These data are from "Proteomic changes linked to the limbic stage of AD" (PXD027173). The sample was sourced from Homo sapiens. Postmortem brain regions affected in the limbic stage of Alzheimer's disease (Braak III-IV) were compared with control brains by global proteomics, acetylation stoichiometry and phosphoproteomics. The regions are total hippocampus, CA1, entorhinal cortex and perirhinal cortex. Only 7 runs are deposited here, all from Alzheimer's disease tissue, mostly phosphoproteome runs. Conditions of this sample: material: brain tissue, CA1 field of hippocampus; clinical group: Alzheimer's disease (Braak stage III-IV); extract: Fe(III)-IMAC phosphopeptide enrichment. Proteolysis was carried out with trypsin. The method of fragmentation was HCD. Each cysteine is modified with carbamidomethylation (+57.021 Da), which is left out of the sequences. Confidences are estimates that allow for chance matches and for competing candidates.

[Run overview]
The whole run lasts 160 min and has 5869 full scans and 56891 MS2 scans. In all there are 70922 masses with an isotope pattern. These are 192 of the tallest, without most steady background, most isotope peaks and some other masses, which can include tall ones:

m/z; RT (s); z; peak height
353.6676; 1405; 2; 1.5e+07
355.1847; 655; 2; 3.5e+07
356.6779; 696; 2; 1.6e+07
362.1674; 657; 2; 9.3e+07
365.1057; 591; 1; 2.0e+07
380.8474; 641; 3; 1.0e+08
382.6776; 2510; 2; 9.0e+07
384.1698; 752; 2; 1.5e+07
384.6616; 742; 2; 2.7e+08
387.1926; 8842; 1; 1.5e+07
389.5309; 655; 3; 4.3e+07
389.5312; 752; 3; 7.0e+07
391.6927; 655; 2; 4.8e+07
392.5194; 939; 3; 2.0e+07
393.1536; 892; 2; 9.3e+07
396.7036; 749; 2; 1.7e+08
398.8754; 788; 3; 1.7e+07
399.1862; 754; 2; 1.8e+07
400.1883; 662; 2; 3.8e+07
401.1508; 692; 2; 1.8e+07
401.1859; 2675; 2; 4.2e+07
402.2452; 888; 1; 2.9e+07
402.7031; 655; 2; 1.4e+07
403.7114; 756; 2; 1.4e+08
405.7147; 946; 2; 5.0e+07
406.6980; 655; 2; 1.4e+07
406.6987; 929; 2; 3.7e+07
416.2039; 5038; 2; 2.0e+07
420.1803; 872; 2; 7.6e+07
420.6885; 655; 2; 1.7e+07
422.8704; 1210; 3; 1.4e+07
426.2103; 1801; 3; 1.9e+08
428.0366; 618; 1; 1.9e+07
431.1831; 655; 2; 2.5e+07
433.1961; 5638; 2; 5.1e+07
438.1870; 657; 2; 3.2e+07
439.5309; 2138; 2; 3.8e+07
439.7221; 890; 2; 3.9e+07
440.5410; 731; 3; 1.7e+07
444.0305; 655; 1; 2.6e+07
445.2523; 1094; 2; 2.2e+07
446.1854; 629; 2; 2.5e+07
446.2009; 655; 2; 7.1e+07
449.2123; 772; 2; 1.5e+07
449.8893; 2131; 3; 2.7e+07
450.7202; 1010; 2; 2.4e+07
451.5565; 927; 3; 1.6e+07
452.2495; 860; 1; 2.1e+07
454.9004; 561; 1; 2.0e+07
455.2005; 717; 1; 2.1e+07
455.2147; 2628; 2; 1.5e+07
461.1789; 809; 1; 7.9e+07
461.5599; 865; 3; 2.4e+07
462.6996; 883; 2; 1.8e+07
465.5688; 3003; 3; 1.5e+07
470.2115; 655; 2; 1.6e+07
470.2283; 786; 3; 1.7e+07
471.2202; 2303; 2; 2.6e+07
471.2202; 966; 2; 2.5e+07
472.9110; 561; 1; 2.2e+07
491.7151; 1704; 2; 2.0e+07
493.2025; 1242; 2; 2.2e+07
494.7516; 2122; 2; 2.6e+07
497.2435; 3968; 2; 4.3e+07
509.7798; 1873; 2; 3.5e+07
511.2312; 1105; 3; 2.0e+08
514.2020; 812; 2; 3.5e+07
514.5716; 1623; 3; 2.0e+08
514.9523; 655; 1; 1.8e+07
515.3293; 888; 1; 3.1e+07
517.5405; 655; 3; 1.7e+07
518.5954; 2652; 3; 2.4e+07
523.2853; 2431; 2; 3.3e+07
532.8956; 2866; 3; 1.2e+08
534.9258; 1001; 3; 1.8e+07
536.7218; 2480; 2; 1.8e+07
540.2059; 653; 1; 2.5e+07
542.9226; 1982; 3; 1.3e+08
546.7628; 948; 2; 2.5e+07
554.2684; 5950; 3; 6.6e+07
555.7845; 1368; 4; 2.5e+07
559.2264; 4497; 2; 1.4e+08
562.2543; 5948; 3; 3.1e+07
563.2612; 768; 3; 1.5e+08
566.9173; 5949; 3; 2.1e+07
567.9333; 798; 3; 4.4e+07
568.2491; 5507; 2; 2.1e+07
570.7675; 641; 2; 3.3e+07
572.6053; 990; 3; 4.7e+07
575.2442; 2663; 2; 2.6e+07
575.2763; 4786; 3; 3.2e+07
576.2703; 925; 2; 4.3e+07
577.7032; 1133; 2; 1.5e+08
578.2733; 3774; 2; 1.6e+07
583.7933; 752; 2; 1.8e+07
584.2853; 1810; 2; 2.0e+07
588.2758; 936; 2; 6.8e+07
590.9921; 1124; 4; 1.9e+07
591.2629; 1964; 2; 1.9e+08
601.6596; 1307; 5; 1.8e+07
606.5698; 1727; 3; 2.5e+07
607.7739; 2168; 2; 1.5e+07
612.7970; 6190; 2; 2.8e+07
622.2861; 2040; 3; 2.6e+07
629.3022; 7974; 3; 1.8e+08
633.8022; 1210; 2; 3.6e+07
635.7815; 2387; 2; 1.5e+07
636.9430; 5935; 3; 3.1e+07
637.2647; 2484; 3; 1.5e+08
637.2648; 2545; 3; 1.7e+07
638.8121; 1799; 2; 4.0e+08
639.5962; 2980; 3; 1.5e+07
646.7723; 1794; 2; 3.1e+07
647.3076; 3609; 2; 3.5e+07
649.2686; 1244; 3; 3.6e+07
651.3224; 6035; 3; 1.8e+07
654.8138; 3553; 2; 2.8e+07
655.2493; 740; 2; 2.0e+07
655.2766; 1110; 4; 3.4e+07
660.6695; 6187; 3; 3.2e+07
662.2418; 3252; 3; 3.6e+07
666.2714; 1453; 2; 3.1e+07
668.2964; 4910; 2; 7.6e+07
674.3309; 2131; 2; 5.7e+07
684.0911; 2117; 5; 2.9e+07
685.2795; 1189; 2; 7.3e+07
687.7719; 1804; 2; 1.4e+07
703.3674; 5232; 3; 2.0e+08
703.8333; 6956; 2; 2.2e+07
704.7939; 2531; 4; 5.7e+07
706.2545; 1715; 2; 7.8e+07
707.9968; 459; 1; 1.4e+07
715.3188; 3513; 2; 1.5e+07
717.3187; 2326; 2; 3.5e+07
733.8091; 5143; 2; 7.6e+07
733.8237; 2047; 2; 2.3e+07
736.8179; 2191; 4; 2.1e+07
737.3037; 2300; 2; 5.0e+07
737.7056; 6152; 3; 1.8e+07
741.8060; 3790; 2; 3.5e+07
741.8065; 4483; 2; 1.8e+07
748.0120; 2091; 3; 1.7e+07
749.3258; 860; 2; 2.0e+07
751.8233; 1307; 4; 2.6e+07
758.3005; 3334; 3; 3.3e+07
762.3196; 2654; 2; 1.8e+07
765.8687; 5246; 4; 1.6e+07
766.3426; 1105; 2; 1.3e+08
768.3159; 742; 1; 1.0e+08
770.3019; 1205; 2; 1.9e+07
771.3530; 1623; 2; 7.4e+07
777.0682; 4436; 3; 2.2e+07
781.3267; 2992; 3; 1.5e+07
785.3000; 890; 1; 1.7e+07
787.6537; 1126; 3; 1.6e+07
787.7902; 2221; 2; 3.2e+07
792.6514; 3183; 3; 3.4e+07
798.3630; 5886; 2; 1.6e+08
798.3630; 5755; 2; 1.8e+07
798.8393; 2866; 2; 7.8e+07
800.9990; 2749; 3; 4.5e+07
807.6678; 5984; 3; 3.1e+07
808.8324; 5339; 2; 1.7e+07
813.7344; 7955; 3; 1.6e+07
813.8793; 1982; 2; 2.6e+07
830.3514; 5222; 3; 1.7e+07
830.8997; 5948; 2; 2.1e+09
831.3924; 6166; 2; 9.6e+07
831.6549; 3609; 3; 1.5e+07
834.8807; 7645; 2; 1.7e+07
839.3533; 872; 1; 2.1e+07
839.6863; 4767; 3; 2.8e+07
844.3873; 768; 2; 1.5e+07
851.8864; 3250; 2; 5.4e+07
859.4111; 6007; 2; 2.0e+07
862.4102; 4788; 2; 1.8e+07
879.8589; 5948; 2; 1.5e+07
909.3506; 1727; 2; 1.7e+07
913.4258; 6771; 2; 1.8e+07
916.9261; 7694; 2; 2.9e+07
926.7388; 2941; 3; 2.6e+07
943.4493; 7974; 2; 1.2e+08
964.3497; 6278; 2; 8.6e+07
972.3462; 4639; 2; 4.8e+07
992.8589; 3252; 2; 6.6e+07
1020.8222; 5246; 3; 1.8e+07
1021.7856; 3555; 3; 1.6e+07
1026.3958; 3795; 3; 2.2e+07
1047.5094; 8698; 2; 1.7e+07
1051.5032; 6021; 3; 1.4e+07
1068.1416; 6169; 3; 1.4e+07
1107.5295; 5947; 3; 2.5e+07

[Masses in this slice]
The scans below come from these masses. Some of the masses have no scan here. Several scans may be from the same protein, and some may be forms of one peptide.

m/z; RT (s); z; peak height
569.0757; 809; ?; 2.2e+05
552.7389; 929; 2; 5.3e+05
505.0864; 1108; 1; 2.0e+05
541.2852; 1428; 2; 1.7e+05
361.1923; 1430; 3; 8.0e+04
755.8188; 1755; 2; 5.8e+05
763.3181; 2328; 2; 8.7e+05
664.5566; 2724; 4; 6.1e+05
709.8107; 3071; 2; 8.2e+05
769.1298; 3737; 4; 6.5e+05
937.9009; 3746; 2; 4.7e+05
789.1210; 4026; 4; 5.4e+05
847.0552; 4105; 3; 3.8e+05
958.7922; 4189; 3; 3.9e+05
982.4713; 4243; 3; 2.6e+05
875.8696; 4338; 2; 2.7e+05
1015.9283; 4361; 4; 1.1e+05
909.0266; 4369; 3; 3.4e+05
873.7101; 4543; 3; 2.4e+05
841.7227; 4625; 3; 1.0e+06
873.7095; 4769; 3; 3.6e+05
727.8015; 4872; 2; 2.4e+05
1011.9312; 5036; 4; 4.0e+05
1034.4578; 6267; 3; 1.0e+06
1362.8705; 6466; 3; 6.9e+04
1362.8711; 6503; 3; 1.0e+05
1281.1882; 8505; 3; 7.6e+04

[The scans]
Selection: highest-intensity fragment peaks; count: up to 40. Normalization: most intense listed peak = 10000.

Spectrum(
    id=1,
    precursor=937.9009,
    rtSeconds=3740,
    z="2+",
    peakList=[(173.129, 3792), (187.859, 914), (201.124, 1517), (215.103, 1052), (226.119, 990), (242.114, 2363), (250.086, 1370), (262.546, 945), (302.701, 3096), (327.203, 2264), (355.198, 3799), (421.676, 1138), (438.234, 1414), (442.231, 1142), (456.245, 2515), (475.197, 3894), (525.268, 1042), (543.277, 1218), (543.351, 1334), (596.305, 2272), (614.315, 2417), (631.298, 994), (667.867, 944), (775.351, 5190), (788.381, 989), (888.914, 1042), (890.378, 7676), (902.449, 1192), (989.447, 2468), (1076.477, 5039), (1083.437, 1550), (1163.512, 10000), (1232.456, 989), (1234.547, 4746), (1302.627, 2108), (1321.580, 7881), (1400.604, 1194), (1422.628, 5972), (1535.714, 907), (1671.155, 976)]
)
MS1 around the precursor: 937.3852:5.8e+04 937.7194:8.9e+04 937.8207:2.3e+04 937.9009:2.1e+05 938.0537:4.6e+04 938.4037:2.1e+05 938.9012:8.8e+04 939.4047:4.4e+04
Peak assignments: 250.086 -> y2 | 475.197 -> y4 | 631.298 -> y5 | 775.351 -> y7 | 890.378 -> y8 | 989.447 -> y9 | 1076.477 -> y10 | 1163.512 -> y11 | 1234.547 -> y12 | 1321.580 -> y13 | 1422.628 -> y14 | 1535.714 -> y15 | 1400.604 -> b14 | 242.114 -> b3-H3PO4 | 355.198 -> b4-H3PO4 | 456.245 -> b5-H3PO4 | 543.277 -> b6-H3PO4 | 614.315 -> b7-H3PO4 | 788.381 -> b9-H3PO4 | 1302.627 -> b14-H3PO4 | 888.914 -> precursor-H3PO4²⁺ | 173.129 -> internal-SL-CO | 201.124 -> internal-SL | 215.103 -> internal-VD | 226.119 -> internal-PQ
Call: T[Phospho]ASLTSASSVDGSRPQAC, probability 0.55; TAS[Phospho]LTSASSVDGSRPQAC, probability 0.40
Same sequence; the site is what is uncertain.
From: Protein NDRG4 (NDRG4, Q9ULP0)

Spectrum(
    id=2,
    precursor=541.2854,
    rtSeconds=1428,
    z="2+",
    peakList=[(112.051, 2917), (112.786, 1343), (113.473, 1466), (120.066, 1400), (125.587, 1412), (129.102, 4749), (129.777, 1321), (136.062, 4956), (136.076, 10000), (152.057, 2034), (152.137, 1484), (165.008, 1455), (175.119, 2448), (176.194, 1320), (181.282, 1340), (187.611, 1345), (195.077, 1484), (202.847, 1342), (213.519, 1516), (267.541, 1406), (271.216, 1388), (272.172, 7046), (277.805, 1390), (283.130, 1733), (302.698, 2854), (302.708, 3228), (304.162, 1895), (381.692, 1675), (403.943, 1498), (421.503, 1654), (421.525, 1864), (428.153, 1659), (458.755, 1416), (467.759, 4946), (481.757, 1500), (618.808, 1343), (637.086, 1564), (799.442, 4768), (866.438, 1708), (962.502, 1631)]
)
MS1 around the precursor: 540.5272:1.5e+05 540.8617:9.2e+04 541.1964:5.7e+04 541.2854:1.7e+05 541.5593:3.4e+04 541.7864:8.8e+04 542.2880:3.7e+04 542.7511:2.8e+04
Peak assignments: 120.066 -> y1 | 283.130 -> y2 | 866.438 -> y7 | 799.442 -> b7 | 962.502 -> b8 | 481.757 -> b8²⁺ | 136.076 -> Imm-Y
Call: SKERLNAYT, probability 0.90
From: Neuronal membrane glycoprotein M6-a (GPM6A, P51674)

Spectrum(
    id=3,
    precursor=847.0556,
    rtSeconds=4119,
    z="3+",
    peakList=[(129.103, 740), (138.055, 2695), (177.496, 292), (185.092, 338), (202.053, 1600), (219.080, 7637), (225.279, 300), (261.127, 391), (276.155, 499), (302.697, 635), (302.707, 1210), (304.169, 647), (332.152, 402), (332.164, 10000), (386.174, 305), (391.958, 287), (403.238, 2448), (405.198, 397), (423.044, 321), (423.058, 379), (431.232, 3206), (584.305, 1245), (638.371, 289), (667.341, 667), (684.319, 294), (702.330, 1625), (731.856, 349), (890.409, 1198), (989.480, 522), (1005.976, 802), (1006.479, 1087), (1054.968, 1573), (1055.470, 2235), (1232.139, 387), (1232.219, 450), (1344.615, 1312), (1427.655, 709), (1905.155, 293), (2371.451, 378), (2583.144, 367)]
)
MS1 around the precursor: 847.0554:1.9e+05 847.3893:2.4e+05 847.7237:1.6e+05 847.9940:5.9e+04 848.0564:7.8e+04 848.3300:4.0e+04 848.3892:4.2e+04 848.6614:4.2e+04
Peak assignments: 276.155 -> y2 | 405.198 -> y3 | 702.330 -> y6 | 890.409 -> y8 | 989.480 -> y9 | 1344.615 -> y12 | 1054.968 -> y19²⁺ | 219.080 -> b2 | 332.164 -> b3 | 431.232 -> b4 | 129.103 -> y1-H2O | 684.319 -> y6-H2O | 1427.655 -> y13-H2O | 1005.976 -> y19-H3PO4²⁺ | 304.169 -> a3 | 403.238 -> a4 | 185.092 -> internal-PS | 261.127 -> internal-M[Oxidation]I | 1006.479 -> y19-H3PO4²⁺ isotope | 1055.470 -> y19²⁺ isotope
Call: AM[Oxidation]IVPSS[Phospho]PSKTPEEVSTPAEEEK, probability 0.35; AM[Oxidation]IVPSSPSKT[Phospho]PEEVSTPAEEEK, probability 0.35; AM[Oxidation]IVPSSPS[Phospho]KTPEEVSTPAEEEK, probability 0.10; AM[Oxidation]IVPS[Phospho]SPSKTPEEVSTPAEEEK, probability 0.10
Same sequence; the site is what is uncertain.
From: Ankyrin-2 (ANK2, Q01484)

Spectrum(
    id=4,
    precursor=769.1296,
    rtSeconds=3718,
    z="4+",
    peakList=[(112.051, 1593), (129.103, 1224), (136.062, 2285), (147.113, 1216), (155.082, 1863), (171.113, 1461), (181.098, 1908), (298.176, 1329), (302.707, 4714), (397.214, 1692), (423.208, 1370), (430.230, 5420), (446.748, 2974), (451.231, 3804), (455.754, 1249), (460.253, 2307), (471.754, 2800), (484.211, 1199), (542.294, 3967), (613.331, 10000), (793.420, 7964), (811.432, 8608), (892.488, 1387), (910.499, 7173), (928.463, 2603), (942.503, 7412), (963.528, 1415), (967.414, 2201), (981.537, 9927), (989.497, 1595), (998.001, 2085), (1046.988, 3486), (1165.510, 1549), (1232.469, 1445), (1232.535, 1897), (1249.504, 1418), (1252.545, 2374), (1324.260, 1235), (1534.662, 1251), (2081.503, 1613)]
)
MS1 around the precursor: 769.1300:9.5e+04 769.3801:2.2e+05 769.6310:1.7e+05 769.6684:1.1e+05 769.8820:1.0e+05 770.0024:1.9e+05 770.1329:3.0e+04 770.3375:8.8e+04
Peak assignments: 147.113 -> y1 | 430.230 -> y4 | 967.414 -> y9 | 484.211 -> y9²⁺ | 1165.510 -> y11 | 1252.545 -> y12 | 1046.988 -> y21²⁺ | 542.294 -> b6 | 613.331 -> b7 | 811.432 -> b9 | 910.499 -> b10 | 455.754 -> b10²⁺ | 981.537 -> b11 | 793.420 -> b18²⁺ | 129.103 -> y1-H2O | 998.001 -> y21-H3PO4²⁺ | 397.214 -> b9-H2O²⁺ | 892.488 -> b10-H2O | 446.748 -> b10-H2O²⁺ | 963.528 -> b11-H2O | 155.082 -> internal-PG | 171.113 -> internal-VA | 298.176 -> internal-PTV | 451.231 -> internal-PGPAQ
Call: KAEAAAAPTVAPGPAQPGHVSPTPATTS[Phospho]PGEK, probability 0.65; KAEAAAAPTVAPGPAQPGHVSPTPAT[Phospho]TSPGEK, probability 0.15; KAEAAAAPTVAPGPAQPGHVSPTPATT[Phospho]SPGEK, probability 0.10
Same sequence; the site is what is uncertain.
From: Numb-like protein (NUMBL, Q9Y6R0)

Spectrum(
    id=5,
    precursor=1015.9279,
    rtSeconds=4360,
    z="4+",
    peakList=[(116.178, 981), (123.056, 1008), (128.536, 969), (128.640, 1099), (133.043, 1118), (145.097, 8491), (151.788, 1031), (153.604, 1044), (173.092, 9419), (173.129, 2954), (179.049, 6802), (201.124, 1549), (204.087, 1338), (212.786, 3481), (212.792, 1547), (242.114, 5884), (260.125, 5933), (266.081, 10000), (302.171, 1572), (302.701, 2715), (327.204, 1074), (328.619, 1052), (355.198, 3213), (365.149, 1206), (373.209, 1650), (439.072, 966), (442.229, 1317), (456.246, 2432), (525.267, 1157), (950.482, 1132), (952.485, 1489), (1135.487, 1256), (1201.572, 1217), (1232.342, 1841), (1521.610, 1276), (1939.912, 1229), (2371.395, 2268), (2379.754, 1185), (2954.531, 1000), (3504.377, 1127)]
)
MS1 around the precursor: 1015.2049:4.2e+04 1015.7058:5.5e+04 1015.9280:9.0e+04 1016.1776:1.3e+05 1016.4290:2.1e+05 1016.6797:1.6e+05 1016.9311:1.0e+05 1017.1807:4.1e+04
Peak assignments: 179.049 -> y1 | 266.081 -> y2 | 365.149 -> y3 | 173.092 -> b2 | 260.125 -> b3 | 373.209 -> b4 | 242.114 -> b3-H2O | 355.198 -> b4-H2O | 456.246 -> b5-H2O | 145.097 -> a2 | 173.129 -> internal-SL-CO | 201.124 -> internal-SL | 302.171 -> internal-SLT | 133.043 -> Imm-C(cam)
Call: TASLTSAS[Phospho]SVDGSRPQACTHSESSEGLGQVNHTM[Oxidation]EVSC, probability 0.10; TASLTSASS[Phospho]VDGSRPQACTHSESSEGLGQVNHTM[Oxidation]EVSC, probability 0.10; TASLTSASSVDGSRPQACTHSESSEGLGQVNHT[Phospho]M[Oxidation]EVSC, probability 0.10; TASLTSASSVDGSRPQACTHS[Phospho]ESSEGLGQVNHTM[Oxidation]EVSC, probability 0.05
Same sequence; the site is what is uncertain.
From: Protein NDRG4 (NDRG4, Q9ULP0), if the peptide is right

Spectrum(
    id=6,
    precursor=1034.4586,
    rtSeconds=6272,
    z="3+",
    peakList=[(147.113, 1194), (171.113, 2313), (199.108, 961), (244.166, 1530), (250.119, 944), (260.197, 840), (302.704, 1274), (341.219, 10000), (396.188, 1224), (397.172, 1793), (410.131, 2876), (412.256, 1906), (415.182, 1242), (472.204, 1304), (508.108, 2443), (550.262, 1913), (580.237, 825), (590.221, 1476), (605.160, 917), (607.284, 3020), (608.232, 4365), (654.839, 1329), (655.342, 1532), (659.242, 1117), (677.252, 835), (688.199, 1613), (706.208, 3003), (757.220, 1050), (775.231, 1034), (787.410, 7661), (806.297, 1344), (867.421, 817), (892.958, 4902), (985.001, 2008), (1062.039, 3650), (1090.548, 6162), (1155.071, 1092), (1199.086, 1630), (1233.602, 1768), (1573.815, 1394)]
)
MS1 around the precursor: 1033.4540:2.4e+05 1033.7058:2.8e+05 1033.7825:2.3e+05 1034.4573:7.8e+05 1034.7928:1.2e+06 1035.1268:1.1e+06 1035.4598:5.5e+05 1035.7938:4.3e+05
Peak assignments: 147.113 -> y1 | 244.166 -> y2 | 341.219 -> y3 | 171.113 -> y3²⁺ | 412.256 -> y4 | 655.342 -> y6 | 867.421 -> y8 | 654.839 -> y11²⁺ | 1573.815 -> y14 | 787.410 -> y14²⁺ | 892.958 -> y16²⁺ | 985.001 -> y18²⁺ | 1062.039 -> y20²⁺ | 1090.548 -> y21²⁺ | 1155.071 -> y22²⁺ | 508.108 -> b4 | 605.160 -> b5 | 706.208 -> b6 | 410.131 -> b4-H3PO4 | 608.232 -> b6-H3PO4 | 688.199 -> b6-H2O | 775.231 -> b7-H2O | 199.108 -> internal-PT | 396.188 -> internal-PSPN | 415.182 -> internal-PTSE | 472.204 -> internal-PTSEG | 550.262 -> internal-PGPSPN
Call: [Gln->pyro-Glu]-QNS[Phospho]DPTSEGPGPSPNPPAWVRPDNEAPPK, probability 0.99
From: Misshapen-like kinase 1 (MINK1, Q8N4C8)

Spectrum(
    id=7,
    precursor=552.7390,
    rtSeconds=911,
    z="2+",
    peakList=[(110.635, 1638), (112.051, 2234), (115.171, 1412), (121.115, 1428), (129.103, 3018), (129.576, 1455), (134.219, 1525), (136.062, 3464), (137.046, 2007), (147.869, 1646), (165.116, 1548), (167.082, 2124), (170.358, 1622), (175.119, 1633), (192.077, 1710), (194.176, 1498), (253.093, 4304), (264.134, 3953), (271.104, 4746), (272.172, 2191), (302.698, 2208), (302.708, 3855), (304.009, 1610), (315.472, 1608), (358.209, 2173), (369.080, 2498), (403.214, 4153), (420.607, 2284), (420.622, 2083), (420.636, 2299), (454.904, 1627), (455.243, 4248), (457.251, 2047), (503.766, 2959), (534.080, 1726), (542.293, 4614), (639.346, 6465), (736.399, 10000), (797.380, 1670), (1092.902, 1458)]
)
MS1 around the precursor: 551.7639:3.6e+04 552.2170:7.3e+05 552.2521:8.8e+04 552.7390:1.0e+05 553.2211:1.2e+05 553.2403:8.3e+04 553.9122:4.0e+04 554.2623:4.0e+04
Peak assignments: 358.209 -> y3 | 542.293 -> y5 | 639.346 -> y6 | 736.399 -> y7 | 369.080 -> b3 | 129.103 -> y1-H2O | 403.214 -> y8-H3PO4²⁺ | 271.104 -> b3-H3PO4
Call: NSS[Phospho]PPPSPNK, probability 0.75; NS[Phospho]SPPPSPNK, probability 0.25
Same sequence; the site is what is uncertain.
From: Plasma membrane calcium-transporting ATPase 1 (ATP2B1, P20020)

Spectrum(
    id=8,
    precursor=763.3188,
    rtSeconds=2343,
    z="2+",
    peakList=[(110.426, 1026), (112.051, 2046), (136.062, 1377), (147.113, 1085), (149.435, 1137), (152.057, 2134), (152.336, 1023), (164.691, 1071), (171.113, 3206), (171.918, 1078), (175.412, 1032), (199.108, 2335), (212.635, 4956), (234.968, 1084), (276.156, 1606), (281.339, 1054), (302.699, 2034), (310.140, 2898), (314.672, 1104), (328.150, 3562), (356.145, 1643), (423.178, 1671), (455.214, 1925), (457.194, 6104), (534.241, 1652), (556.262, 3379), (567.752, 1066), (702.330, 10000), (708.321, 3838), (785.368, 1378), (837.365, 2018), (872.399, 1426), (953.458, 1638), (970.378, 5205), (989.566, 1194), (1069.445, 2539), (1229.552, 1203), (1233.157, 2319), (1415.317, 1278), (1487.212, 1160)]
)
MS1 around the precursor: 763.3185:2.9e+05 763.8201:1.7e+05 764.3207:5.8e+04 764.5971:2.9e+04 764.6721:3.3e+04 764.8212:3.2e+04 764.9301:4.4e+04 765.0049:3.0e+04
Peak assignments: 147.113 -> y1 | 276.156 -> y2 | 534.241 -> y4 | 702.330 -> y6 | 970.378 -> y8 | 1069.445 -> y9 | 199.108 -> b2 | 328.150 -> b3 | 457.194 -> b4 | 556.262 -> b5 | 785.368 -> y7-H3PO4 | 872.399 -> y8-H3PO4 | 1229.552 -> y11-H3PO4 | 310.140 -> b3-H2O | 171.113 -> a2 | 356.145 -> internal-PEE | 455.214 -> internal-PEEV
Call: TPEEVST[Phospho]PAEEEK, probability 0.95
From: Ankyrin-2 (ANK2, Q01484)

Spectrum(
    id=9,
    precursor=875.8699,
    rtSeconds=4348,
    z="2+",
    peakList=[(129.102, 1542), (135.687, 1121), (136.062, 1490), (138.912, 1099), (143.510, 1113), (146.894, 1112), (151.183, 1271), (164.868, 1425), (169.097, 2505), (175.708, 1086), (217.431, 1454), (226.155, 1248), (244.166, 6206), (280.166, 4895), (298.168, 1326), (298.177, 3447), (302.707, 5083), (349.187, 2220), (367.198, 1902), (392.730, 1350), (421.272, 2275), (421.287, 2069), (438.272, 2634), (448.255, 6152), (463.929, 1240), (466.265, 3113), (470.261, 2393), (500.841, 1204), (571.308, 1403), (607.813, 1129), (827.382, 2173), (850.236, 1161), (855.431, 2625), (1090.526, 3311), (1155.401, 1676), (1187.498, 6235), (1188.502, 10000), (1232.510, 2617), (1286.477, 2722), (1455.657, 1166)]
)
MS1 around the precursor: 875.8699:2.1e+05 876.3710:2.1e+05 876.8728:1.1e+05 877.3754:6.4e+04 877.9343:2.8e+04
Peak assignments: none
Call: no confident match

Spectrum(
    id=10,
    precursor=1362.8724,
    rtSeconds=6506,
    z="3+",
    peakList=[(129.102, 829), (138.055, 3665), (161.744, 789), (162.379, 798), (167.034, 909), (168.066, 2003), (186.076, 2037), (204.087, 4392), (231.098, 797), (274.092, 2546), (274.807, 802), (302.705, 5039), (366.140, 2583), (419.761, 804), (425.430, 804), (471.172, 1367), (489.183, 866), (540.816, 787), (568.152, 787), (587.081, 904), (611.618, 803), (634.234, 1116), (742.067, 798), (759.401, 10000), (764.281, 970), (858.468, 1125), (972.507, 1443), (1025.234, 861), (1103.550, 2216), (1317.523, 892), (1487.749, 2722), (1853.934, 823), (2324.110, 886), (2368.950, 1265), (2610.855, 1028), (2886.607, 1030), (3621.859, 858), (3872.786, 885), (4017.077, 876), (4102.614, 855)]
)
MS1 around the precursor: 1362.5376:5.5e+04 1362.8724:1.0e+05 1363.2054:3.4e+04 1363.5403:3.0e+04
Peak assignments: 759.401 -> y7 | 858.468 -> y8 | 972.507 -> y9 | 1103.550 -> y10 | 1487.749 -> y14 | 489.183 -> b4 | 471.172 -> b4-H2O | 634.234 -> b5-H2O | 231.098 -> a2
Call: EETEYEYS[Phospho]GSEEEDDSHGEEGEPSSIMNVPGESTLR as its M+2 isotope, probability 0.15; EETEYEYSGSEEEDDS[Phospho]HGEEGEPSSIMNVPGESTLR as its M+2 isotope, probability 0.15; EETEYEYSGS[Phospho]EEEDDSHGEEGEPSSIMNVPGESTLR as its M+2 isotope, probability 0.15; EETEYEY[Phospho]SGSEEEDDSHGEEGEPSSIMNVPGESTLR as its M+2 isotope, probability 0.10
Same sequence; the site is what is uncertain.
From: Misshapen-like kinase 1 (MINK1, Q8N4C8), if the peptide is right

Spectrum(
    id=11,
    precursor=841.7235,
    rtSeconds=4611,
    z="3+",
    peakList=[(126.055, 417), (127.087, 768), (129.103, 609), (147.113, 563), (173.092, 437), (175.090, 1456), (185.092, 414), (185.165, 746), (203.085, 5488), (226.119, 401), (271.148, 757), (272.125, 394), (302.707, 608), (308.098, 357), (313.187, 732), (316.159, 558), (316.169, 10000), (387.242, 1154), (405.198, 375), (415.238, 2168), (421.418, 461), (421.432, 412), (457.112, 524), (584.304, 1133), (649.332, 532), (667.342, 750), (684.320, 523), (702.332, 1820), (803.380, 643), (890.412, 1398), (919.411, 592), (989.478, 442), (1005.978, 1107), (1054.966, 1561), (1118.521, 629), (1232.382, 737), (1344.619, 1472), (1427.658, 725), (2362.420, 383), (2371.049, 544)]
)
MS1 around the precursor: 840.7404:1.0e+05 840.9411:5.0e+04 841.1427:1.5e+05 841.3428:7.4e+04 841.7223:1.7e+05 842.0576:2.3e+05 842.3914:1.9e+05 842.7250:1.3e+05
Peak assignments: 147.113 -> y1 | 405.198 -> y3 | 702.332 -> y6 | 803.380 -> y7 | 890.412 -> y8 | 989.478 -> y9 | 1118.521 -> y10 | 1344.619 -> y12 | 919.411 -> y16²⁺ | 1054.966 -> y19²⁺ | 203.085 -> b2 | 316.169 -> b3 | 415.238 -> b4 | 129.103 -> y1-H2O | 684.320 -> y6-H2O | 1427.658 -> y13-H3PO4 | 1005.978 -> y19-H3PO4²⁺ | 175.090 -> a2 | 387.242 -> a4 | 185.092 -> internal-PS | 272.125 -> internal-PSS | 313.187 -> internal-PSK | 584.304 -> internal-PSSPSK
Call: AMIVPSSPSKT[Phospho]PEEVSTPAEEEK, probability 0.80; AMIVPSSPS[Phospho]KTPEEVSTPAEEEK, probability 0.15
Same sequence; the site is what is uncertain.
From: Ankyrin-2 (ANK2, Q01484)

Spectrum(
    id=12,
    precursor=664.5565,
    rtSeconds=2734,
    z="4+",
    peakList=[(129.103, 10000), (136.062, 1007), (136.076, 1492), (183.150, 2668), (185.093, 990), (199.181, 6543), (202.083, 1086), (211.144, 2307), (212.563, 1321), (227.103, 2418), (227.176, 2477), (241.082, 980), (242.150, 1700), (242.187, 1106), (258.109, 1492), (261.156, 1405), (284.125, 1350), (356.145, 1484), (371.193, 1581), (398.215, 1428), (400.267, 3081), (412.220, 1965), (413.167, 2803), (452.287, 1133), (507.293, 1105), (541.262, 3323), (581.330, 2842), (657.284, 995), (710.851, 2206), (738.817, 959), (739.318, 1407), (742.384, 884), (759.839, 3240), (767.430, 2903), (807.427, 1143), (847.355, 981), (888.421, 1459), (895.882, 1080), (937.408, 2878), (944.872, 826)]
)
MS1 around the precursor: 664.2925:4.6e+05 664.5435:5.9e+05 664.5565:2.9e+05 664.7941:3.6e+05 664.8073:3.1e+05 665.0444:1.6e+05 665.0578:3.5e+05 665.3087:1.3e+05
Peak assignments: 400.267 -> y3 | 759.839 -> y12²⁺ | 937.408 -> y15²⁺ | 202.083 -> b3 | 412.220 -> b5 | 129.103 -> y1-H2O | 710.851 -> y12-H3PO4²⁺ | 888.421 -> y15-H3PO4²⁺ | 507.293 -> b6-H2O | 356.145 -> internal-EPE | 371.193 -> internal-IQE | 452.287 -> internal-PIIQ | 581.330 -> internal-PIIQE
Call: GGSPIIQEPEEPSEHREESS[Phospho]PRK, probability 0.50; GGSPIIQEPEEPS[Phospho]EHREESSPRK, probability 0.05
Same sequence; the site is what is uncertain.
From: Ankyrin-2 (ANK2, Q01484), if the peptide is right

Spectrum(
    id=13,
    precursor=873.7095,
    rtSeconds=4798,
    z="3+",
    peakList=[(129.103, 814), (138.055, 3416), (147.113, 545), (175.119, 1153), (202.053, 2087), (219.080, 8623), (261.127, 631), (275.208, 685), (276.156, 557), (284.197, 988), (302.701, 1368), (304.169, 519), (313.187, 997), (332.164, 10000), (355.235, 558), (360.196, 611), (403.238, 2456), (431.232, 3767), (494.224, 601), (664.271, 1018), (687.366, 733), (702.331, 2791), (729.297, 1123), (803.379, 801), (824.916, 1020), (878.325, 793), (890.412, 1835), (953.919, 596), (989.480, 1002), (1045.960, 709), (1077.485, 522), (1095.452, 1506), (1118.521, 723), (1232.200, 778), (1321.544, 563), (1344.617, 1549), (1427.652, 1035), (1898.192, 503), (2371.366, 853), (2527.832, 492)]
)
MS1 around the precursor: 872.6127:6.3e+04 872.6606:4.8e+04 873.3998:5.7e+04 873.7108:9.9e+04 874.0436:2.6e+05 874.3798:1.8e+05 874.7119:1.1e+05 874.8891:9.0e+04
Against scan 8, this peptide measures about 1093.48 Da heavier. The peaks in common include that scan's y1, y2 and y6.
Peak assignments: 147.113 -> y1 | 276.156 -> y2 | 702.331 -> y6 | 803.379 -> y7 | 890.412 -> y8 | 989.480 -> y9 | 1118.521 -> y10 | 1344.617 -> y12 | 219.080 -> b2 | 332.164 -> b3 | 431.232 -> b4 | 129.103 -> y1-H2O | 1427.652 -> y13-H3PO4 | 953.919 -> y17-H3PO4²⁺ | 1045.960 -> y19-H3PO4²⁺ | 304.169 -> a3 | 403.238 -> a4 | 261.127 -> internal-M[Oxidation]I | 313.187 -> internal-PSK | 360.196 -> internal-M[Oxidation]IV | 664.271 -> internal-PSS[Phospho]PSK
Call: AM[Oxidation]IVPSS[Phospho]PSKT[Phospho]PEEVSTPAEEEK, probability 0.70; AM[Oxidation]IVPSS[Phospho]PS[Phospho]KTPEEVSTPAEEEK, probability 0.15; AM[Oxidation]IVPSSPS[Phospho]KT[Phospho]PEEVSTPAEEEK, probability 0.15
Same sequence; the site is what is uncertain.
From: Ankyrin-2 (ANK2, Q01484)

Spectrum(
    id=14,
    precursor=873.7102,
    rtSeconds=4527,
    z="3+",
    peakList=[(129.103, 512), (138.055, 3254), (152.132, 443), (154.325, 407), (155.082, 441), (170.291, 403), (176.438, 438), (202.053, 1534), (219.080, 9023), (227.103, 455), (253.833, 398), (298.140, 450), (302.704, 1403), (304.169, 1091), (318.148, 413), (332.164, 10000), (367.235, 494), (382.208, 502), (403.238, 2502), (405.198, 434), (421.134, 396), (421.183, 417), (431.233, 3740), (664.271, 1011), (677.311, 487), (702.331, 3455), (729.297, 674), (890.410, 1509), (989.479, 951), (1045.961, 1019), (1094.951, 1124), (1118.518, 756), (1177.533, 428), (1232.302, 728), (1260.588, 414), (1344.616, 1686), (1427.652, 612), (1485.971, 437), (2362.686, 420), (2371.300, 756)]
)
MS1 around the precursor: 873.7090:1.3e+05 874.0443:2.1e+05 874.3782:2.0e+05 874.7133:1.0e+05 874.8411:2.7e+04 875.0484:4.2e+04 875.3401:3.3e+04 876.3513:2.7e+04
Peak assignments: 405.198 -> y3 | 702.331 -> y6 | 890.410 -> y8 | 989.479 -> y9 | 1118.518 -> y10 | 1344.616 -> y12 | 1094.951 -> y19²⁺ | 219.080 -> b2 | 332.164 -> b3 | 431.233 -> b4 | 129.103 -> y1-H2O | 1427.652 -> y13-H3PO4 | 1045.961 -> y19-H3PO4²⁺ | 155.082 -> b2-CH4SO | 367.235 -> b4-CH4SO | 1177.533 -> b11-H3PO4 | 304.169 -> a3 | 403.238 -> a4 | 227.103 -> internal-PE | 298.140 -> internal-PAE | 664.271 -> internal-PSS[Phospho]PSK
Call: AM[Oxidation]IVPSS[Phospho]PSKT[Phospho]PEEVSTPAEEEK, probability 0.40; AM[Oxidation]IVPSS[Phospho]PS[Phospho]KTPEEVSTPAEEEK, probability 0.15; AM[Oxidation]IVPS[Phospho]S[Phospho]PSKTPEEVSTPAEEEK, probability 0.10; AM[Oxidation]IVPSSPS[Phospho]KT[Phospho]PEEVSTPAEEEK, probability 0.10
Same sequence; the site is what is uncertain.
From: Ankyrin-2 (ANK2, Q01484), if the peptide is right

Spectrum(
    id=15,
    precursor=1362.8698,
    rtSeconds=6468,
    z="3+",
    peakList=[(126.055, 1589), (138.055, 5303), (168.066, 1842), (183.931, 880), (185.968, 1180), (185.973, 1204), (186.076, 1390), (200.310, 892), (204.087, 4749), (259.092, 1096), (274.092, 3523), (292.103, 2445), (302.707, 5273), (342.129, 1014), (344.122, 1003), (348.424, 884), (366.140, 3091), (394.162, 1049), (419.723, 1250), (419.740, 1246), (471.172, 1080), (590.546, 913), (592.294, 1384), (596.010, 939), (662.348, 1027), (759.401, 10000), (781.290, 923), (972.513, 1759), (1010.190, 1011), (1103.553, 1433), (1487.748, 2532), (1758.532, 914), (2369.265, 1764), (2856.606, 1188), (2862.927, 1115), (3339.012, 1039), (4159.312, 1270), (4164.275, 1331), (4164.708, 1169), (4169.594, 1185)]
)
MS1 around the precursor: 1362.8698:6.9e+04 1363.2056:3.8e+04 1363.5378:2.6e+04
Peak assignments: 662.348 -> y6 | 759.401 -> y7 | 972.513 -> y9 | 1103.553 -> y10 | 1487.748 -> y14 | 259.092 -> b2 | 781.290 -> b6 | 342.129 -> b3-H2O | 471.172 -> b4-H2O | 394.162 -> internal-TEY
Call: EETEYEYSGSEEEDDS[Phospho]HGEEGEPSSIMNVPGESTLR as its M+2 isotope, probability 0.15; EETEYEYS[Phospho]GSEEEDDSHGEEGEPSSIMNVPGESTLR as its M+2 isotope, probability 0.15; EETEYEYSGS[Phospho]EEEDDSHGEEGEPSSIMNVPGESTLR as its M+2 isotope, probability 0.15; EETEYEY[Phospho]SGSEEEDDSHGEEGEPSSIMNVPGESTLR as its M+2 isotope, probability 0.10
Same sequence; the site is what is uncertain.
From: Misshapen-like kinase 1 (MINK1, Q8N4C8), if the peptide is right

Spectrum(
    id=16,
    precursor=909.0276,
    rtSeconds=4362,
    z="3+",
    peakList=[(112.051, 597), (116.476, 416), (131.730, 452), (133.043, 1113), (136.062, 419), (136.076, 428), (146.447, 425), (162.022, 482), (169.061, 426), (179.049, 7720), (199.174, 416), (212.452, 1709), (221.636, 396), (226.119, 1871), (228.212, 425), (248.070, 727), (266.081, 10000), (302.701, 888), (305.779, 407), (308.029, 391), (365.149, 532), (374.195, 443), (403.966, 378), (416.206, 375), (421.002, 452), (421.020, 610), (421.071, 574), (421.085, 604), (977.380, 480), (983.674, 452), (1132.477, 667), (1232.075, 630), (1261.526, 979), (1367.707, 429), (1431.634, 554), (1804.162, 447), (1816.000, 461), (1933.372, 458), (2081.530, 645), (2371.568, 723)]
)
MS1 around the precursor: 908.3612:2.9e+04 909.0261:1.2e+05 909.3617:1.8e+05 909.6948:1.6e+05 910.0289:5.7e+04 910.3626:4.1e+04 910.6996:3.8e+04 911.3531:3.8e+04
Peak assignments: 179.049 -> y1 | 266.081 -> y2 | 365.149 -> y3 | 977.380 -> y8 | 1261.526 -> y11 | 1431.634 -> y13 | 226.119 -> b2 | 248.070 -> y2-H2O | 133.043 -> Imm-C(cam)
Call: PQACTHS[Phospho]ESSEGLGQVNHTMEVSC, probability 0.35; PQACT[Phospho]HSESSEGLGQVNHTMEVSC, probability 0.25; PQACTHSES[Phospho]SEGLGQVNHTMEVSC, probability 0.15; PQACTHSESS[Phospho]EGLGQVNHTMEVSC, probability 0.15
Same sequence; the site is what is uncertain.
From: Protein NDRG4 (NDRG4, Q9ULP0)

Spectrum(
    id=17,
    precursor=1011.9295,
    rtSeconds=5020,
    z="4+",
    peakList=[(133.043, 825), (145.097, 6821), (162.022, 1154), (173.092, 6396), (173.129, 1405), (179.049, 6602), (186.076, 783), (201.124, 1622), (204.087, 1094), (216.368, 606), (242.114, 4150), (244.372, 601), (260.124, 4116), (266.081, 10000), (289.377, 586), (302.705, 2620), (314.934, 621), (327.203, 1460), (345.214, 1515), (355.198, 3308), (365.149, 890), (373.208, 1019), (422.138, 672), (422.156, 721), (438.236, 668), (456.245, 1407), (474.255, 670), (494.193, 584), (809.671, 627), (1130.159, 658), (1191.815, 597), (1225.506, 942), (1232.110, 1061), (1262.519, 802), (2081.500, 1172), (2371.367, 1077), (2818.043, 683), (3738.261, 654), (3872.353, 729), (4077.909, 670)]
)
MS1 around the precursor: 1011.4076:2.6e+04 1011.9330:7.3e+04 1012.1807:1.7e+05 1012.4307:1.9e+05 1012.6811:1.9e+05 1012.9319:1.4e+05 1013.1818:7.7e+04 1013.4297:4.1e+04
Peak assignments: 179.049 -> y1 | 266.081 -> y2 | 365.149 -> y3 | 494.193 -> y4 | 173.092 -> b2 | 260.124 -> b3 | 373.208 -> b4 | 474.255 -> b5 | 242.114 -> b3-H2O | 355.198 -> b4-H2O | 456.245 -> b5-H2O | 145.097 -> a2 | 345.214 -> a4 | 173.129 -> internal-SL-CO | 201.124 -> internal-SL | 133.043 -> Imm-C(cam)
Call: TASLTSAS[Phospho]SVDGSRPQACTHSESSEGLGQVNHTMEVSC, probability 0.10; TASLTSASS[Phospho]VDGSRPQACTHSESSEGLGQVNHTMEVSC, probability 0.10; TASLTSASSVDGSRPQACTHS[Phospho]ESSEGLGQVNHTMEVSC, probability 0.05; TASLTSASSVDGSRPQACTHSESS[Phospho]EGLGQVNHTMEVSC, probability 0.05
Same sequence; the site is what is uncertain.
From: Protein NDRG4 (NDRG4, Q9ULP0), if the peptide is right

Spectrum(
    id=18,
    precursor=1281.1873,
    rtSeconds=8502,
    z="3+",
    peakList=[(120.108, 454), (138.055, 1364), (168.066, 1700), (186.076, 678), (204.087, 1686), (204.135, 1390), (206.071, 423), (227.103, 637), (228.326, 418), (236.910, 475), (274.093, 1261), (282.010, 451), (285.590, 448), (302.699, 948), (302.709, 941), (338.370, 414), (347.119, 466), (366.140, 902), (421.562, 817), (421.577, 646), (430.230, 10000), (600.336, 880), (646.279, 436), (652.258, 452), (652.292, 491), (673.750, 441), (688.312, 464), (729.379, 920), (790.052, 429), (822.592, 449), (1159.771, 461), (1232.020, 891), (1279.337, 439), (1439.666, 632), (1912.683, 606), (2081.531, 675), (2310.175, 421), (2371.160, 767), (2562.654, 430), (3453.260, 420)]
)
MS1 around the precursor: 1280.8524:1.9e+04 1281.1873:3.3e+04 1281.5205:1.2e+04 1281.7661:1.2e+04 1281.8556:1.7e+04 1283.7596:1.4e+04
Peak assignments: 204.135 -> y2 | 430.230 -> y4 | 600.336 -> y6 | 729.379 -> y7 | 347.119 -> b4 | 688.312 -> b7 | 1439.666 -> b13
Call: SSGDVLETFNFLENADDS[Phospho]DEDEENDMIEGIPEGK as its M+1 isotope, probability 0.55
From: Striatin-3 (STRN3, Q13033), if the peptide is right

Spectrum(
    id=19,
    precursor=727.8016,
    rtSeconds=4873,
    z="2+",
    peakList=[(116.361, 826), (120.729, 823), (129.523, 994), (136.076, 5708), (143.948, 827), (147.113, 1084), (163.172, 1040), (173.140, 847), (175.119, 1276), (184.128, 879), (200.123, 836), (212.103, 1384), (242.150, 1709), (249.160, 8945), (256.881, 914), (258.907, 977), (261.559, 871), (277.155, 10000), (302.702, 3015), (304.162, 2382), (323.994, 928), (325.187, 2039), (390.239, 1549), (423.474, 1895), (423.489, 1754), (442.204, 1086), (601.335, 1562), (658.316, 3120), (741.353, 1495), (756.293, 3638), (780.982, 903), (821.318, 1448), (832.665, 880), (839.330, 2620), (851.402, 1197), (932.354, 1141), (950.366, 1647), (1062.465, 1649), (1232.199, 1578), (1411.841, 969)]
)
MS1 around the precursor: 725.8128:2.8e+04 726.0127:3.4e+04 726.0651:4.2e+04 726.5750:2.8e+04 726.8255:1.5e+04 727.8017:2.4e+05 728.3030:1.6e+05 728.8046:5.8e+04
Peak assignments: 175.119 -> y1 | 304.162 -> y2 | 756.293 -> y6 | 277.155 -> b2 | 390.239 -> b3 | 658.316 -> y6-H3PO4 | 839.330 -> y7-H3PO4 | 601.335 -> b5-H3PO4 | 249.160 -> a2 | 242.150 -> internal-LQ | 136.076 -> Imm-Y
Call: LYLQT[Phospho]PTSS[Phospho]ER, probability 0.65; LYLQT[Phospho]PTS[Phospho]SER, probability 0.25; LYLQT[Phospho]PT[Phospho]SSER, probability 0.10
Same sequence; the site is what is uncertain.
From: Ankyrin-2 (ANK2, Q01484)

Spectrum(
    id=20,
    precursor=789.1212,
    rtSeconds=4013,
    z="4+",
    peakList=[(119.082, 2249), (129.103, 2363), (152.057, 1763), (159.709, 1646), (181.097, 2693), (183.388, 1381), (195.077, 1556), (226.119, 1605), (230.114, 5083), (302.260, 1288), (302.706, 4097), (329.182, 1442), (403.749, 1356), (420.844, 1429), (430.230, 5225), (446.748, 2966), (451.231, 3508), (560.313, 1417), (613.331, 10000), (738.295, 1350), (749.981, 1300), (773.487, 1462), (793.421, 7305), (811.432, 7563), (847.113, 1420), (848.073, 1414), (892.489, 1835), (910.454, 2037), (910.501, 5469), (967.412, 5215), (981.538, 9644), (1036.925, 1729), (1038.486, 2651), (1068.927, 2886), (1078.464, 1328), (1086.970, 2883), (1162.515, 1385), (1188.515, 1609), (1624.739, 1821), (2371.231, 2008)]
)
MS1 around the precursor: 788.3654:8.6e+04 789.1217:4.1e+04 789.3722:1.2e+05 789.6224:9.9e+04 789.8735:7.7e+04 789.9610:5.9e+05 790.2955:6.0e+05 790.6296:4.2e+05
Peak assignments: 430.230 -> y4 | 967.412 -> y9 | 1086.970 -> y21²⁺ | 329.182 -> b3 | 613.331 -> b7 | 811.432 -> b9 | 910.501 -> b10 | 981.538 -> b11 | 793.421 -> b18²⁺ | 129.103 -> y1-H2O | 1624.739 -> y16-H3PO4 | 1078.464 -> y21-NH3²⁺ | 892.489 -> b10-H2O | 446.748 -> b10-H2O²⁺ | 226.119 -> internal-QP | 451.231 -> internal-PGPAQ
Call: KAEAAAAPTVAPGPAQPGHVS[Phospho]PTPATTS[Phospho]PGEK, probability 0.50; KAEAAAAPTVAPGPAQPGHVSPT[Phospho]PATTS[Phospho]PGEK, probability 0.15; KAEAAAAPTVAPGPAQPGHVS[Phospho]PTPAT[Phospho]TSPGEK, probability 0.05; KAEAAAAPTVAPGPAQPGHVS[Phospho]PTPATT[Phospho]SPGEK, probability 0.05
Same sequence; the site is what is uncertain.
From: Numb-like protein (NUMBL, Q9Y6R0)

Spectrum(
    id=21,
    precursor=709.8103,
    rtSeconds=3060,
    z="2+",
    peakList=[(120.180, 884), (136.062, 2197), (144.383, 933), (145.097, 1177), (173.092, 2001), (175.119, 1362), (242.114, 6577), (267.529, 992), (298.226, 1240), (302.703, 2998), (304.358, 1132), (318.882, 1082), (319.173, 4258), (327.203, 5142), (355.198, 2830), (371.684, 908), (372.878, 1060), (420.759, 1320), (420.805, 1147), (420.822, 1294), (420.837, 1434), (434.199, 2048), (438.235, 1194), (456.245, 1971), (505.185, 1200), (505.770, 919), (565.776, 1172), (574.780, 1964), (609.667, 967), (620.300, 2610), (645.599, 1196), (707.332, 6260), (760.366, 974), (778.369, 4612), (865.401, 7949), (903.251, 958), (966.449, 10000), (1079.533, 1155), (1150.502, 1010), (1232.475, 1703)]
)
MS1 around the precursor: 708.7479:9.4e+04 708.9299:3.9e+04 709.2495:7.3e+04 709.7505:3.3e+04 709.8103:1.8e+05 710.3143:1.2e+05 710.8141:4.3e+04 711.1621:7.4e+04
Peak assignments: 175.119 -> y1 | 319.173 -> y3 | 434.199 -> y4 | 620.300 -> y6 | 707.332 -> y7 | 778.369 -> y8 | 865.401 -> y9 | 966.449 -> y10 | 1079.533 -> y11 | 173.092 -> b2 | 574.780 -> y12-H3PO4²⁺ | 242.114 -> b3-H3PO4 | 355.198 -> b4-H3PO4 | 456.245 -> b5-H3PO4 | 145.097 -> a2
Call: TAS[Phospho]LTSASSVDGSR, probability 0.99
From: Protein NDRG4 (NDRG4, Q9ULP0)

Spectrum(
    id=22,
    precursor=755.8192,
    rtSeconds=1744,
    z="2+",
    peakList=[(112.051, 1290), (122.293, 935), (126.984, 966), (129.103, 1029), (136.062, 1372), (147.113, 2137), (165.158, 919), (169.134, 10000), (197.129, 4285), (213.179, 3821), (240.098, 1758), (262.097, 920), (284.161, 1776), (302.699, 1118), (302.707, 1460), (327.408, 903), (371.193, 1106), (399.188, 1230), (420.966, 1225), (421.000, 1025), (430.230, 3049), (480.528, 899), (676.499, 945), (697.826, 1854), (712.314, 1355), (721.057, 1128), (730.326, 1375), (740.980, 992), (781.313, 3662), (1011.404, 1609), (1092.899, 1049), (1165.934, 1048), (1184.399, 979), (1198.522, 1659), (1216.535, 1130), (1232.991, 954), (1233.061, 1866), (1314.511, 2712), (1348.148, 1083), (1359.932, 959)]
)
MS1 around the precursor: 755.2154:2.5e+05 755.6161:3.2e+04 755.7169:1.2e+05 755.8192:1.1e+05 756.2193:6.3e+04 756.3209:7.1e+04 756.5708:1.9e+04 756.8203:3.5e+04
Peak assignments: 147.113 -> y1 | 430.230 -> y4 | 781.313 -> y7 | 1011.404 -> y9 | 1314.511 -> y12 | 197.129 -> b2 | 284.161 -> b3 | 399.188 -> b4 | 730.326 -> b7 | 129.103 -> y1-H2O | 1216.535 -> y12-H3PO4 | 712.314 -> b7-H2O | 169.134 -> a2 | 371.193 -> a4
Call: PVSDTTEPSS[Phospho]PEGK, probability 0.80; PVSDTTEPS[Phospho]SPEGK, probability 0.20
Same sequence; the site is what is uncertain.
From: Isoform 6 of PALM2-AKAP2 fusion protein (PALM2AKAP2, Q9Y2D5-8) (or a close relative)

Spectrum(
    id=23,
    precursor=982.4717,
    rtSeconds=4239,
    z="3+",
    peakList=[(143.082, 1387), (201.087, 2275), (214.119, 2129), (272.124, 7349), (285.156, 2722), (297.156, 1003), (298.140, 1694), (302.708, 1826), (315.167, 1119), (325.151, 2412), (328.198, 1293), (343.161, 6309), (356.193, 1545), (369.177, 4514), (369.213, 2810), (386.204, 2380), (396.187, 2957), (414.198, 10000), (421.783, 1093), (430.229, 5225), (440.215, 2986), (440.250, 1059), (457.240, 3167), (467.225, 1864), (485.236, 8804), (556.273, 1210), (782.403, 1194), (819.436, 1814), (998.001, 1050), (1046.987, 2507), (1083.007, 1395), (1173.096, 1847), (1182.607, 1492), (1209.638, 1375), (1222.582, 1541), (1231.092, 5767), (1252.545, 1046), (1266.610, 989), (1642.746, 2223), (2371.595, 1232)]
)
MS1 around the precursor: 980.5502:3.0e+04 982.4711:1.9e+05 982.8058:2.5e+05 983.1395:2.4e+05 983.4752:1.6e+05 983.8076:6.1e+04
Peak assignments: 430.229 -> y4 | 1252.545 -> y12 | 1642.746 -> y16 | 1046.987 -> y21²⁺ | 1231.092 -> y25²⁺ | 1266.610 -> y26²⁺ | 201.087 -> b2 | 272.124 -> b3 | 343.161 -> b4 | 414.198 -> b5 | 485.236 -> b6 | 782.403 -> b9 | 315.167 -> y3-H2O | 998.001 -> y21-H3PO4²⁺ | 1222.582 -> y25-NH3²⁺ | 325.151 -> b4-H2O | 396.187 -> b5-H2O | 467.225 -> b6-H2O | 386.204 -> a5 | 457.240 -> a6 | 143.082 -> internal-AA | 214.119 -> internal-AAA | 285.156 -> internal-AAAA | 297.156 -> internal-PAQ | 369.213 -> internal-APTV
Call: AEAAAAPTVAPGPAQPGHVSPTPATTS[Phospho]PGEK, probability 0.35; AEAAAAPTVAPGPAQPGHVS[Phospho]PTPATTSPGEK, probability 0.30; AEAAAAPTVAPGPAQPGHVSPT[Phospho]PATTSPGEK, probability 0.15; AEAAAAPTVAPGPAQPGHVSPTPATT[Phospho]SPGEK, probability 0.05
Same sequence; the site is what is uncertain.
From: Numb-like protein (NUMBL, Q9Y6R0)

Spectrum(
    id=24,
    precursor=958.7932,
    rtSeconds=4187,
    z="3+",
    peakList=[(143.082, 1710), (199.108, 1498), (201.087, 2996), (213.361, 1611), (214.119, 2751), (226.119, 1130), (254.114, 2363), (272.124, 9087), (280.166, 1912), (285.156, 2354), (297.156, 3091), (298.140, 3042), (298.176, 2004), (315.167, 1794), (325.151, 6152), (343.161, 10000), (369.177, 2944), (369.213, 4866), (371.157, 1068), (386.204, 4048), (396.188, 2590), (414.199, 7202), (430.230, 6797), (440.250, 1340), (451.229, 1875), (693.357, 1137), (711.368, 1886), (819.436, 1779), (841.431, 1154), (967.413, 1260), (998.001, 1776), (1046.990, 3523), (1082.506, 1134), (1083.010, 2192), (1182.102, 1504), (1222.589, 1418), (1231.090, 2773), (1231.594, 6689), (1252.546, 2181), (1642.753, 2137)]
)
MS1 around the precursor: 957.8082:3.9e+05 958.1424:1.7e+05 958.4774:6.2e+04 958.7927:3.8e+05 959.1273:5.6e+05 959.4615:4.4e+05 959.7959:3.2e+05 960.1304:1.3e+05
Peak assignments: 430.230 -> y4 | 967.413 -> y9 | 1252.546 -> y12 | 1642.753 -> y16 | 1046.990 -> y21²⁺ | 1082.506 -> y22²⁺ | 1231.090 -> y25²⁺ | 201.087 -> b2 | 272.124 -> b3 | 343.161 -> b4 | 414.199 -> b5 | 711.368 -> b8 | 315.167 -> y3-H2O | 998.001 -> y21-H3PO4²⁺ | 1182.102 -> y25-H3PO4²⁺ | 1222.589 -> y25-NH3²⁺ | 254.114 -> b3-H2O | 325.151 -> b4-H2O | 396.188 -> b5-H2O | 693.357 -> b8-H2O | 386.204 -> a5 | 143.082 -> internal-AA | 199.108 -> internal-PT | 214.119 -> internal-AAA | 226.119 -> internal-QP | 280.166 -> internal-PTV-H2O | 285.156 -> internal-AAAA | 297.156 -> internal-PAQ | 298.176 -> internal-PTV | 369.213 -> internal-APTV | 451.229 -> internal-PGPAQ | 1083.010 -> y22²⁺ isotope | 1231.594 -> y25²⁺ isotope
Call: EAAAAPTVAPGPAQPGHVSPTPATTS[Phospho]PGEK, probability 0.65; EAAAAPTVAPGPAQPGHVSPTPAT[Phospho]TSPGEK, probability 0.10; EAAAAPTVAPGPAQPGHVSPTPATT[Phospho]SPGEK, probability 0.10
Same sequence; the site is what is uncertain.
From: Numb-like protein (NUMBL, Q9Y6R0)

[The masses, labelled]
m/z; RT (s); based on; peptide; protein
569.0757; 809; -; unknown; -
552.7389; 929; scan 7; NSS[Phospho]PPPSPNK (site uncertain); ATP2B1
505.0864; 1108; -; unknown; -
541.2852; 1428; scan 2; SKERLNAYT; GPM6A
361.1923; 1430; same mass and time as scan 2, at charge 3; SKERLNAYT; GPM6A
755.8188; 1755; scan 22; PVSDTTEPSS[Phospho]PEGK (site uncertain); PALM2AKAP2 (or a close relative)
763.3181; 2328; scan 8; TPEEVST[Phospho]PAEEEK; ANK2
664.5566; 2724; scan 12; GGSPIIQEPEEPSEHREESS[Phospho]PRK (only a guess); ANK2, if the peptide is right
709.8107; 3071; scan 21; TAS[Phospho]LTSASSVDGSR; NDRG4
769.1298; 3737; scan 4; KAEAAAAPTVAPGPAQPGHVSPTPATTS[Phospho]PGEK (site uncertain); NUMBL
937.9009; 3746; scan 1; T[Phospho]ASLTSASSVDGSRPQAC (site uncertain); NDRG4
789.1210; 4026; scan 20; KAEAAAAPTVAPGPAQPGHVS[Phospho]PTPATTS[Phospho]PGEK (site uncertain); NUMBL
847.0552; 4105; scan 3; AM[Oxidation]IVPSS[Phospho]PSKTPEEVSTPAEEEK (site uncertain); ANK2
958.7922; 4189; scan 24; EAAAAPTVAPGPAQPGHVSPTPATTS[Phospho]PGEK (site uncertain); NUMBL
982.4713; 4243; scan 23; AEAAAAPTVAPGPAQPGHVSPTPATTS[Phospho]PGEK (site uncertain); NUMBL
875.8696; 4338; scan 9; unknown; -
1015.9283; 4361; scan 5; TASLTSAS[Phospho]SVDGSRPQACTHSESSEGLGQVNHTM[Oxidation]EVSC (only a guess); NDRG4, if the peptide is right
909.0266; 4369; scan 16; PQACTHS[Phospho]ESSEGLGQVNHTMEVSC (site uncertain); NDRG4
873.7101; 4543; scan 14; AM[Oxidation]IVPSS[Phospho]PSKT[Phospho]PEEVSTPAEEEK (only a guess); ANK2, if the peptide is right
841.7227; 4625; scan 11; AMIVPSSPSKT[Phospho]PEEVSTPAEEEK (site uncertain); ANK2
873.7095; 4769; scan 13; AM[Oxidation]IVPSS[Phospho]PSKT[Phospho]PEEVSTPAEEEK (site uncertain); ANK2
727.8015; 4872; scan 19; LYLQT[Phospho]PTSS[Phospho]ER (site uncertain); ANK2
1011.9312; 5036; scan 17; TASLTSAS[Phospho]SVDGSRPQACTHSESSEGLGQVNHTMEVSC (only a guess); NDRG4, if the peptide is right
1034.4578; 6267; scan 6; [Gln->pyro-Glu]-QNS[Phospho]DPTSEGPGPSPNPPAWVRPDNEAPPK; MINK1
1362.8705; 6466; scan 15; EETEYEYSGSEEEDDS[Phospho]HGEEGEPSSIMNVPGESTLR as its M+2 isotope (only a guess); MINK1, if the peptide is right
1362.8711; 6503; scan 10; EETEYEYS[Phospho]GSEEEDDSHGEEGEPSSIMNVPGESTLR as its M+2 isotope (only a guess); MINK1, if the peptide is right
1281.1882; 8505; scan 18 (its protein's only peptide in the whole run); SSGDVLETFNFLENADDS[Phospho]DEDEENDMIEGIPEGK as its M+1 isotope (uncertain); STRN3, if the peptide is right (rests on one peptide)

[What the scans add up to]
- Scans 1, 16 and 21: 3 peptides of Protein NDRG4 (NDRG4, Q9ULP0). These scans cover residues 315-352 of its 352 residues. Scans 5 and 17 may belong here too.
- Scans 3, 8, 11, 13 and 19: 3 peptides of Ankyrin-2 (ANK2, Q01484). These scans cover residues 3787-3820 of its 3957 residues. Scans 12 and 14 may belong here too.
- Scans 4, 20, 23 and 24: 3 peptides of Numb-like protein (NUMBL, Q9Y6R0). These scans cover residues 243-274 of its 609 residues.